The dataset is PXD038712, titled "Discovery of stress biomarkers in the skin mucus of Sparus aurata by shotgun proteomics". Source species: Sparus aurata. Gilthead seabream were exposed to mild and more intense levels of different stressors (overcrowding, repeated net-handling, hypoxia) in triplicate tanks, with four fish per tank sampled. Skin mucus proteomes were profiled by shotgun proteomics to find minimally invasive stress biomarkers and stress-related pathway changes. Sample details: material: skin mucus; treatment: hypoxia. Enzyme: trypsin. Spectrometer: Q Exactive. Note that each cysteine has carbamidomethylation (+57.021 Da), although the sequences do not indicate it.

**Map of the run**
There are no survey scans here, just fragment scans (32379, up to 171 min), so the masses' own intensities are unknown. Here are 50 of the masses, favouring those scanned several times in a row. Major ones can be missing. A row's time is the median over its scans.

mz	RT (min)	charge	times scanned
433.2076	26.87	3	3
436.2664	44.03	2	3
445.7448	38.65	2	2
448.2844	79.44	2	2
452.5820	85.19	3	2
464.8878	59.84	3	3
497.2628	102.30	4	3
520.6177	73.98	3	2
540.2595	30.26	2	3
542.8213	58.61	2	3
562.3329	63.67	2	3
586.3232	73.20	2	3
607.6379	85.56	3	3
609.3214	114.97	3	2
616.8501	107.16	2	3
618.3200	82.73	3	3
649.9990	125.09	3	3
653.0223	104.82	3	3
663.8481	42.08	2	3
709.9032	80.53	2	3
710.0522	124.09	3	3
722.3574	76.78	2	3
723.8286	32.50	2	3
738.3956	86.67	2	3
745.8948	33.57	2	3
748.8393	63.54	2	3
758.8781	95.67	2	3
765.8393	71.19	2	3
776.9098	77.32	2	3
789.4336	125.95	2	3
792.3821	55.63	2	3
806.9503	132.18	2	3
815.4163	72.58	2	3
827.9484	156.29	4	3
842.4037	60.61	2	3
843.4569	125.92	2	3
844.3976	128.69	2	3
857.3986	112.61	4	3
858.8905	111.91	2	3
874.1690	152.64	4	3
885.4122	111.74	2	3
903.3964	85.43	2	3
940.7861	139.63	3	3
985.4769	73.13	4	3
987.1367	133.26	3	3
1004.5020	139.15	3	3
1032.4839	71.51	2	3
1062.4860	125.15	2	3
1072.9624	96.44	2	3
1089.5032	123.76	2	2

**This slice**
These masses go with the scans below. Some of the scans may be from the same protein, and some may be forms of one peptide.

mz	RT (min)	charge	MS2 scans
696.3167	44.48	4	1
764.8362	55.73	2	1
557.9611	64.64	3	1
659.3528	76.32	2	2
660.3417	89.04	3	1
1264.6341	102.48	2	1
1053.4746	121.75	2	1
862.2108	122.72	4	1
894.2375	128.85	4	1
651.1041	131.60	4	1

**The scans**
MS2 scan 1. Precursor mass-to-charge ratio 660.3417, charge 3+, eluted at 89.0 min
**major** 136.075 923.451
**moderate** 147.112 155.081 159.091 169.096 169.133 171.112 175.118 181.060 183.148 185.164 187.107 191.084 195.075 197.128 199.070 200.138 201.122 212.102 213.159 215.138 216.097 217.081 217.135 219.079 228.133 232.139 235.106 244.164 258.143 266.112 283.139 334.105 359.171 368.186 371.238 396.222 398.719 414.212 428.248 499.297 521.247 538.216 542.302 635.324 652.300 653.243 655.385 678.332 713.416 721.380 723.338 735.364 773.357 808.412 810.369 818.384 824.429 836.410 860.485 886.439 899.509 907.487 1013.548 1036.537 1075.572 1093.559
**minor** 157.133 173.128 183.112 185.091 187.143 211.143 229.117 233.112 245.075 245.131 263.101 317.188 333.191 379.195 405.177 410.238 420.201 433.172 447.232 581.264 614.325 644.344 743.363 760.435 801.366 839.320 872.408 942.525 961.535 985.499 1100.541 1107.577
Peptide: no confident match

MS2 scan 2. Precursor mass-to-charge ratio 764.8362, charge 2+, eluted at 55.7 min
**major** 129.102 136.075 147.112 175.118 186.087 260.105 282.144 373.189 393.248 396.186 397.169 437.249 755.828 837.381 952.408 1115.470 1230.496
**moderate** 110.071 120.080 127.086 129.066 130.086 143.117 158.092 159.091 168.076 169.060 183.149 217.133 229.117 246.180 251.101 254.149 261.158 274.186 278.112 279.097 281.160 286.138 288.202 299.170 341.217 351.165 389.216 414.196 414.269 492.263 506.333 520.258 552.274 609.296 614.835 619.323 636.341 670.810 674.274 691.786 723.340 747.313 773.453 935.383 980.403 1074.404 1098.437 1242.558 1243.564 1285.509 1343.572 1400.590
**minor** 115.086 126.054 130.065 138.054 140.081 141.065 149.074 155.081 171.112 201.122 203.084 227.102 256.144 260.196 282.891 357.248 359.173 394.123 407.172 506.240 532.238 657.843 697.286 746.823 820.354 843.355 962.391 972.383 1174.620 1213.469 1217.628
Peptide: QGLDYDNNGDYVR
Certainty: 99%
Peak annotations:
m/z 136.075: Imm-Y
m/z 143.117: int GL-CO
m/z 158.092: a2+
m/z 168.076: b2-H2O+
m/z 169.060: b2-NH3+
m/z 171.112: int GL
m/z 175.118: y1+
m/z 186.087: b2+
m/z 201.122: int LD-CO
m/z 229.117: int LD
m/z 251.101: int DY-CO
m/z 274.186: y2+
m/z 279.097: int DY
m/z 281.160: b3-H2O+
m/z 282.144: b3-NH3+
m/z 286.138: int GLD
m/z 299.170: b3+
m/z 394.123: int DYD
m/z 396.186: b4-H2O+
m/z 397.169: b4-NH3+
m/z 414.196: b4+
m/z 437.249: y3+
m/z 552.274: y4+
m/z 609.296: y5+
m/z 674.274: b6-H2O+
m/z 723.340: y6+
m/z 755.828: prec-H2O++
m/z 820.354: y7-NH3+
m/z 837.381: y7+
m/z 935.383: y8-NH3+
m/z 952.408: y8+
m/z 1074.404: b10-H2O+
m/z 1098.437: y9-NH3+
m/z 1115.470: y9+
m/z 1213.469: y10-NH3+
m/z 1230.496: y10+
m/z 1343.572: y11+
m/z 1400.590: y12+

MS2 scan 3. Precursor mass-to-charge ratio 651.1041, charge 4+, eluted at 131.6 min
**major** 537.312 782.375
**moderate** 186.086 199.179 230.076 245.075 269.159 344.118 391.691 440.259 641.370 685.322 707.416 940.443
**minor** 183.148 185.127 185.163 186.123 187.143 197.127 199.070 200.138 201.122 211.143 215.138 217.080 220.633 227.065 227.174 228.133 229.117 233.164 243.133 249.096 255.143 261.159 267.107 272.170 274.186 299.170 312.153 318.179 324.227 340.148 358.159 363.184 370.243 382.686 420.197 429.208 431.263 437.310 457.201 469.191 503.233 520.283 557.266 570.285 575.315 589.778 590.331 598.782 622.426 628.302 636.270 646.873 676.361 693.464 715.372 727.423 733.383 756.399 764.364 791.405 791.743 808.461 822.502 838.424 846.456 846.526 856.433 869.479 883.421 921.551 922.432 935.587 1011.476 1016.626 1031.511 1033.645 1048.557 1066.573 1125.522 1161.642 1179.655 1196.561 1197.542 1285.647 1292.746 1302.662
Peptide: EDIEAGKLPLLLIANAGTPGAGHTDK
Certainty: 99%
Peak annotations:
m/z 186.086: int GAG
m/z 217.080: a2+
m/z 227.065: b2-H2O+
m/z 245.075: b2+
m/z 299.170: int IAN
m/z 324.227: int LPL
m/z 340.148: b3-H2O+
m/z 358.159: b3+
m/z 363.184: y3+
m/z 370.243: int AGKL
m/z 382.686: y8-H2O++
m/z 391.691: y8++
m/z 420.197: int PGAGH
m/z 437.310: int LPLL
m/z 469.191: b4-H2O+
m/z 557.266: y5+
m/z 589.778: y13-H2O++
m/z 590.331: b11++
m/z 598.782: y13++
m/z 628.302: y6+
m/z 646.873: b12++
m/z 685.322: y7+
m/z 764.364: y8-H2O+
m/z 782.375: y8+
m/z 838.424: b8-H2O+
m/z 856.433: b8+
m/z 883.421: y9+
m/z 922.432: y10-H2O+
m/z 940.443: y10+
m/z 1011.476: y11+
m/z 1048.557: b10-H2O+
m/z 1066.573: b10+
m/z 1125.522: y12+
m/z 1161.642: b11-H2O+
m/z 1179.655: b11+
m/z 1196.561: y13+
m/z 1292.746: b12+

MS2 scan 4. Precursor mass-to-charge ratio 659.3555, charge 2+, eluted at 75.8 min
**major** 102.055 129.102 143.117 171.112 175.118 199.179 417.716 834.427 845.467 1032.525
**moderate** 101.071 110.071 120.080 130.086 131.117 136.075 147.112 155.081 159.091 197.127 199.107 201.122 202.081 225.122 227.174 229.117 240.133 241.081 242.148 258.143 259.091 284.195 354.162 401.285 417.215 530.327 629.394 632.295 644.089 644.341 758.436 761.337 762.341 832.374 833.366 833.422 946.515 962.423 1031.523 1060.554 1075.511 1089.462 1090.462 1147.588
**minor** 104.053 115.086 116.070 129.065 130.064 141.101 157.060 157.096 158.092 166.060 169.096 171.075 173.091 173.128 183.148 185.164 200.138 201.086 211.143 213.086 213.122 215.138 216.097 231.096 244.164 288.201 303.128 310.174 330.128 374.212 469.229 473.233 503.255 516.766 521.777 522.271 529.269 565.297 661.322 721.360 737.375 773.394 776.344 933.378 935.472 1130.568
Peptide: GLSNTSEVELLR
Certainty: 99%
Peak annotations:
m/z 102.055: Imm-E
m/z 143.117: a2+
m/z 158.092: y1-NH3+
m/z 171.112: b2+
m/z 175.118: y1+
m/z 240.133: b3-H2O+
m/z 258.143: b3+
m/z 288.201: y2+
m/z 303.128: int SNT
m/z 401.285: y3+
m/z 473.233: b5+
m/z 521.777: y9-H2O++
m/z 522.271: y9-NH3++
m/z 530.327: y4+
m/z 565.297: y10-H2O++
m/z 629.394: y5+
m/z 758.436: y6+
m/z 845.467: y7+
m/z 946.515: y8+
m/z 1060.554: y9+
m/z 1130.568: y10-NH3+
m/z 1147.588: y10+

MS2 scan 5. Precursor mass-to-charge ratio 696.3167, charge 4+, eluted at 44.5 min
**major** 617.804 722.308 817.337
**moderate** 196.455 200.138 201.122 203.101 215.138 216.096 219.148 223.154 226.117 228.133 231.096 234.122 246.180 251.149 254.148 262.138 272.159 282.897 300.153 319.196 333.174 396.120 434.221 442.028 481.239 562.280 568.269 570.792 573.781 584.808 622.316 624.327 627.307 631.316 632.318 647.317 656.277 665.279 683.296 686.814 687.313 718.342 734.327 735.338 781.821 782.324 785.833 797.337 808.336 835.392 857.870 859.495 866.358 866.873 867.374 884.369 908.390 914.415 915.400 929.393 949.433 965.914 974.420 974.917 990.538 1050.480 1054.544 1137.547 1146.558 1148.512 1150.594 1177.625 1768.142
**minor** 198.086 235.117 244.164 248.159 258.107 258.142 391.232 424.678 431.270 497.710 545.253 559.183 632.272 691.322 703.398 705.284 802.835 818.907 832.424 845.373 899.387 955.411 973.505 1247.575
Peptide: TELHSDGGSAGNSPHDAVTNICQTADK
Certainty: 99%
Peak annotations:
m/z 198.086: int GSA-H2O
m/z 203.101: a2+
m/z 216.096: int GSA
m/z 231.096: b2+
m/z 254.148: int AVT-H2O
m/z 262.138: y2+
m/z 272.159: int AVT
m/z 333.174: y3+
m/z 434.221: y4+
m/z 481.239: b4+
m/z 497.710: b11-H2O++
m/z 545.253: y5-NH3+
m/z 562.280: y5+
m/z 568.269: b5+
m/z 665.279: b6-H2O+
m/z 683.296: b6+
m/z 705.284: y6-NH3+
m/z 722.308: y6+
m/z 781.821: b16++
m/z 782.324: b16++ M+1
m/z 797.337: b8+
m/z 808.336: b17-H2O++
m/z 817.337: b17++
m/z 835.392: y7+
m/z 857.870: b18-H2O++
m/z 866.358: b9-H2O+
m/z 866.873: b18++
m/z 867.374: b18++ M+1
m/z 884.369: b9+
m/z 908.390: b19-H2O++
m/z 914.415: y17++
m/z 949.433: y8+
m/z 955.411: b10+
m/z 965.914: b20-NH3++
m/z 974.420: b20++
m/z 974.917: b20++ M+1
m/z 1050.480: y9+

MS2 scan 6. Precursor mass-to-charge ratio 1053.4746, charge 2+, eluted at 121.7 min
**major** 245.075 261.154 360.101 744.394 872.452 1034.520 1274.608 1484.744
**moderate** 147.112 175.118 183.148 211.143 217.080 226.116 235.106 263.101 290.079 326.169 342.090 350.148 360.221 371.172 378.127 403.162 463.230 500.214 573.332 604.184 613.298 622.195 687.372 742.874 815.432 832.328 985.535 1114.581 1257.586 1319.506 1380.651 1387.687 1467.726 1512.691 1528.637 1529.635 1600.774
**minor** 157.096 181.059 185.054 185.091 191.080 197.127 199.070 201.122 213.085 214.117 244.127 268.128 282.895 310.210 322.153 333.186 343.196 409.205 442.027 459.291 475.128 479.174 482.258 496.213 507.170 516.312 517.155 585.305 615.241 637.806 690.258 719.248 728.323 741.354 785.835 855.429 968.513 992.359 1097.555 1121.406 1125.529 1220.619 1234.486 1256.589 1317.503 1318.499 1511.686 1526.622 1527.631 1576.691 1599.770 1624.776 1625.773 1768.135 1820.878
Peptide: DEDFDPICELGAGNGGVVNK
Certainty: 99%
Peak annotations:
m/z 147.112: y1+
m/z 157.096: int GV
m/z 183.148: int PI-CO
m/z 185.091: int DP-CO
m/z 211.143: int PI
m/z 213.085: int DP
m/z 214.117: int VN
m/z 217.080: a2+
m/z 235.106: int DF-CO
m/z 244.127: y2-NH3+
m/z 245.075: b2+
m/z 261.154: y2+
m/z 263.101: int DF
m/z 290.079: int CE
m/z 326.169: int DPI
m/z 342.090: b3-H2O+
m/z 343.196: y3-NH3+
m/z 360.101: b3+
m/z 360.221: y3+
m/z 371.172: int PIC
m/z 378.127: int DFD
m/z 403.162: int ICE
m/z 459.291: y4+
m/z 479.174: a4+
m/z 500.214: int PICE
m/z 507.170: b4+
m/z 516.312: y5+
m/z 573.332: y6+
m/z 604.184: b5-H2O+
m/z 613.298: int PICEL
m/z 622.195: b5+
m/z 637.806: y13++
m/z 687.372: y7+
m/z 719.248: b6+
m/z 742.874: y15++
m/z 744.394: y8+
m/z 815.432: y9+
m/z 832.328: b7+
m/z 855.429: y10-NH3+
m/z 872.452: y10+
m/z 968.513: y11-NH3+
m/z 985.535: y11+
m/z 992.359: b8+
m/z 1097.555: y12-NH3+
m/z 1114.581: y12+
m/z 1121.406: b9+
m/z 1234.486: b10+
m/z 1256.589: y13-H2O+
m/z 1257.586: y13-NH3+
m/z 1274.608: y13+
m/z 1387.687: y14+
m/z 1467.726: y15-NH3+
m/z 1484.744: y15+
m/z 1599.770: y16+
m/z 1600.774: y16+ M+1

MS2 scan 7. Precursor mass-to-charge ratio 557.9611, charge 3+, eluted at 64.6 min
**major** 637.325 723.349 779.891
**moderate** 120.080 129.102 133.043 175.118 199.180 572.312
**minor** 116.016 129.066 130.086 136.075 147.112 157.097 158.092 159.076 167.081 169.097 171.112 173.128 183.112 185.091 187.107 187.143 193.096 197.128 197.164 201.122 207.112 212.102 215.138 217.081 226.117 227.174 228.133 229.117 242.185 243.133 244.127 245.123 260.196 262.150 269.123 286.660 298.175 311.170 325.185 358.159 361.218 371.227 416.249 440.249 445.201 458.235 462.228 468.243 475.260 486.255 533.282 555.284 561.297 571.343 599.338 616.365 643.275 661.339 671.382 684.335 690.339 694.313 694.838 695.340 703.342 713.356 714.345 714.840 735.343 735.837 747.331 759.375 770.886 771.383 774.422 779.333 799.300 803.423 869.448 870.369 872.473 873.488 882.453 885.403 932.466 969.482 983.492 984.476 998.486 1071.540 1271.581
Peptide: ILGDGQRELEVGTER
Certainty: 99%
Peak annotations:
m/z 129.102: int VG-CO
m/z 157.097: int VG
m/z 158.092: y1-NH3+
m/z 159.076: int GT
m/z 171.112: int LG
m/z 175.118: y1+
m/z 199.180: a2+
m/z 201.122: int EV-CO
m/z 215.138: int EL-CO
m/z 227.174: b2+
m/z 229.117: int EV
m/z 243.133: int EL
m/z 445.201: y4-NH3+
m/z 462.228: y4+
m/z 561.297: y5+
m/z 637.325: y11++
m/z 690.339: y6+
m/z 694.838: y12++
m/z 695.340: y12++ M+1
m/z 714.345: y13-H2O++
m/z 714.840: y13-NH3++
m/z 723.349: y13++
m/z 770.886: y14-H2O++
m/z 771.383: y14-NH3++
m/z 779.891: y14++
m/z 803.423: y7+
m/z 869.448: b8+
m/z 932.466: y8+
m/z 1071.540: y9-NH3+

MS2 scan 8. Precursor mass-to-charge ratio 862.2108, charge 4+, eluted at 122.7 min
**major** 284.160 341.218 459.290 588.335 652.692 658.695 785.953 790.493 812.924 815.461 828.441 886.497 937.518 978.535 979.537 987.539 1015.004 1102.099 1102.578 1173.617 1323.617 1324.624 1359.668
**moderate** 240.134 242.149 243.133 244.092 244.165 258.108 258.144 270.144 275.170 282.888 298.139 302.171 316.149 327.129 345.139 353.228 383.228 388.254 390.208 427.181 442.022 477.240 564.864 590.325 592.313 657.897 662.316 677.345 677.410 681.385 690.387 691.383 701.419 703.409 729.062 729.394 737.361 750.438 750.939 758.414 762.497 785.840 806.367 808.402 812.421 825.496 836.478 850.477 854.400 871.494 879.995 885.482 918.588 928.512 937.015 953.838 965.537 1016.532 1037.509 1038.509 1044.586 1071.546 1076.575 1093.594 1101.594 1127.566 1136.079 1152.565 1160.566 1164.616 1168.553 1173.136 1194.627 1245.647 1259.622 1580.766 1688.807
Peptide: RPVPLNIKPIGEGQATSNTIDAASEANLEALQK
Certainty: 99%
Peak annotations:
m/z 244.092: int GEG
m/z 258.108: int DAA
m/z 258.144: y2-NH3+
m/z 275.170: y2+
m/z 341.218: int LNI
m/z 345.139: int DAAS
m/z 353.228: b3+
m/z 388.254: y3+
m/z 459.290: y4+
m/z 564.864: b10++
m/z 588.335: y5+
m/z 657.897: b12++
m/z 658.695: b19+++
m/z 677.410: b6+
m/z 701.419: y6+
m/z 750.438: b14++
m/z 750.939: b14++ M+1
m/z 758.414: b22+++
m/z 762.497: a7+
m/z 785.953: b15++
m/z 790.493: b7+
m/z 815.461: y7+
m/z 836.478: b16++
m/z 879.995: b17++
m/z 886.497: y8+
m/z 918.588: b8+
m/z 928.512: b18-NH3++
m/z 937.015: b18++
m/z 937.518: b18++ M+1
m/z 978.535: b19-H2O++
m/z 987.539: b19++
m/z 1101.594: b21++
m/z 1102.099: b21++ M+1
m/z 1102.578: y10+
m/z 1173.617: y11+
m/z 1359.668: y13+

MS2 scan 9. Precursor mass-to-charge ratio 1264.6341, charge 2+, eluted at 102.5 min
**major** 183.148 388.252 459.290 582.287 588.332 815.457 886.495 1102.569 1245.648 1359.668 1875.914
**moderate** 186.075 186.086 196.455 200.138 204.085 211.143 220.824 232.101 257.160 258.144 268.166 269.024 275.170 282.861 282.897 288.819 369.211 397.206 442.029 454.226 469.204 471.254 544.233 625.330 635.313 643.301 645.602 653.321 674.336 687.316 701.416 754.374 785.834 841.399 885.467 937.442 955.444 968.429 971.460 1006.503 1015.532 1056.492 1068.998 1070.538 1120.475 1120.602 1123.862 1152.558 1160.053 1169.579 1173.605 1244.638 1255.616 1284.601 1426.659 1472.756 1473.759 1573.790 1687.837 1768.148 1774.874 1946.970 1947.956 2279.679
Compared with scan 8, the neutral mass is about 917.56 Da lighter. Recurring here: scan 8's y4+, y5+, y6+, y7+, y8+, y10+, y11+ and y13+.
Peptide: PIGEGQATSNTIDAASEANLEALQK
Certainty: 99%
Peak annotations:
m/z 183.148: a2+
m/z 186.086: int GQ
m/z 211.143: b2+
m/z 257.160: y2-H2O+
m/z 258.144: y2-NH3+
m/z 268.166: b3+
m/z 275.170: y2+
m/z 369.211: a4+
m/z 388.252: y3+
m/z 397.206: b4+
m/z 454.226: b5+
m/z 459.290: y4+
m/z 582.287: b6+
m/z 588.332: y5+
m/z 625.330: a7+
m/z 635.313: b7-H2O+
m/z 653.321: b7+
m/z 701.416: y6+
m/z 754.374: b8+
m/z 815.457: y7+
m/z 841.399: b9+
m/z 886.495: y8+
m/z 937.442: b10-H2O+
m/z 955.444: b10+
m/z 1015.532: y9+
m/z 1056.492: b11+
m/z 1102.569: y10+
m/z 1152.558: b12-NH3+
m/z 1169.579: b12+
m/z 1173.605: y11+
m/z 1244.638: y12+
m/z 1245.648: y12+ M+1
m/z 1255.616: prec-H2O++
m/z 1284.601: b13+
m/z 1359.668: y13+
m/z 1426.659: b15+
m/z 1472.756: y14+
m/z 1473.759: y14+ M+1
m/z 1573.790: y15+
m/z 1687.837: y16+
m/z 1774.874: y17+
m/z 1875.914: y18+
m/z 1946.970: y19+

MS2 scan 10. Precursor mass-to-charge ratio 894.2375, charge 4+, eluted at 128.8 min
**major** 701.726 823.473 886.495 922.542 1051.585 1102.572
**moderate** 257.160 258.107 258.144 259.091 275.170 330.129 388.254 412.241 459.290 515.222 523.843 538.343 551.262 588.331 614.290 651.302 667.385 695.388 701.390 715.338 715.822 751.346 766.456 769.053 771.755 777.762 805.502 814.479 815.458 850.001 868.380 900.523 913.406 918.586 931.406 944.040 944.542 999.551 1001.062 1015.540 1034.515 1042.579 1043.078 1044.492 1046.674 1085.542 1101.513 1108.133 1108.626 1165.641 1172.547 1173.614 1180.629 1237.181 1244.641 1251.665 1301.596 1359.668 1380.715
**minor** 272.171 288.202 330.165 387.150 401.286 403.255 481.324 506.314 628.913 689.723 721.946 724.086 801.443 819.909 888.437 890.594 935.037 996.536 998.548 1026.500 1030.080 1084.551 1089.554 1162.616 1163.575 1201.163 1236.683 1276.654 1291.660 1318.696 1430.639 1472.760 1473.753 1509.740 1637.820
Relative to scan 8, this peptide measures about 128.11 Da heavier. The peaks in common include that scan's y3+, y4+, y5+, y7+, y8+, y10+, y11+ and y13+. Shifted by that mass, divided by the ion's charge: scan 8's b3+ to 481.324 (b4+ here), b6+ to 805.502 (b7+ here), b7+ to 918.586 (b8+ here), b8+ to 1046.674 (b9+ here), b10++ to 628.913 (b11++ here).
Peptide: KRPVPLNIKPIGEGQATSNTIDAASEANLEALQK
Certainty: 99%
Peak annotations:
m/z 257.160: y2-H2O+
m/z 258.107: int DAA
m/z 258.144: y2-NH3+
m/z 275.170: y2+
m/z 330.165: int TID
m/z 388.254: y3+
m/z 403.255: b7++
m/z 459.290: y4+
m/z 481.324: b4+
m/z 523.843: b9++
m/z 588.331: y5+
m/z 628.913: b11++
m/z 701.390: b20+++
m/z 701.726: b20+++ M+1
m/z 721.946: b13++
m/z 805.502: b7+
m/z 814.479: b15++
m/z 815.458: y7+
m/z 850.001: b16++
m/z 886.495: y8+
m/z 890.594: a8+
m/z 900.523: b17++
m/z 918.586: b8+
m/z 935.037: b18-H2O++
m/z 944.040: b18++
m/z 944.542: b18++ M+1
m/z 1001.062: b19++
m/z 1015.540: y9+
m/z 1042.579: b20-H2O++
m/z 1043.078: b20-NH3++
m/z 1046.674: b9+
m/z 1051.585: b20++
m/z 1084.551: y10-H2O+
m/z 1085.542: y10-NH3+
m/z 1102.572: y10+
m/z 1108.133: b21++
m/z 1108.626: b21++ M+1
m/z 1165.641: b22++
m/z 1173.614: y11+
m/z 1201.163: b23++
m/z 1236.683: b24++
m/z 1237.181: b24++ M+1
m/z 1244.641: y12+
m/z 1359.668: y13+
m/z 1472.760: y14+
m/z 1473.753: y14+ M+1
Another precursor seems to contribute: TFEHVTSEIGAEEAEEVGVEHLLR/3 at m/z 894.44, with y2+ 288.202, y3+ 401.286, b4+ 515.222, y4+ 538.343, b5+ 614.290, y5+ 667.385, b6+ 715.338, y6+ 766.456, y7+ 823.473, y8+ 922.542, b8+ 931.406, b9+ 1044.492, b10+ 1101.513, b11+ 1172.547, y10+ 1180.629, y11+ 1251.665, b12+ 1301.596, b13+ 1430.639, y13+ 1509.740

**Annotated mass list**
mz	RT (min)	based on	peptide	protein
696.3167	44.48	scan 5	TELHSDGGSAGNSPHDAVTNICQTADK	RXRB
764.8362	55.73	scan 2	QGLDYDNNGDYVR	cry-dash
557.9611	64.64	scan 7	ILGDGQRELEVGTER	PDXDC1
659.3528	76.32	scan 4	GLSNTSEVELLR	RXRB
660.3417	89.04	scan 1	unknown	-
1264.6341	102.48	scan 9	PIGEGQATSNTIDAASEANLEALQK	MAP2K2
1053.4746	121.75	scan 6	DEDFDPICELGAGNGGVVNK	MAP2K2
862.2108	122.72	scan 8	RPVPLNIKPIGEGQATSNTIDAASEANLEALQK	MAP2K2
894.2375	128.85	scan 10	KRPVPLNIKPIGEGQATSNTIDAASEANLEALQK	MAP2K2
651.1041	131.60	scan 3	EDIEAGKLPLLLIANAGTPGAGHTDK	PDXDC1

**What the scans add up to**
- Scans 3 and 7: 2 peptides of Pyridoxal-dependent decarboxylase domain-containing protein 1 (PDXDC1, A0A671V460). These scans cover residues 19-33 and 223-248 of its 785 residues.
- Scans 4 and 5: 2 peptides of Retinoic acid receptor RXR (RXRB, A0A671UE88). These scans cover residues 218-244 and 364-375 of its 444 residues.
- Scans 6, 8, 9 and 10: 4 peptides of Dual specificity mitogen-activated protein kinase kinase 2 (MAP2K2, A0A671WQD6). These scans cover residues 5-38 and 68-87 of its 406 residues.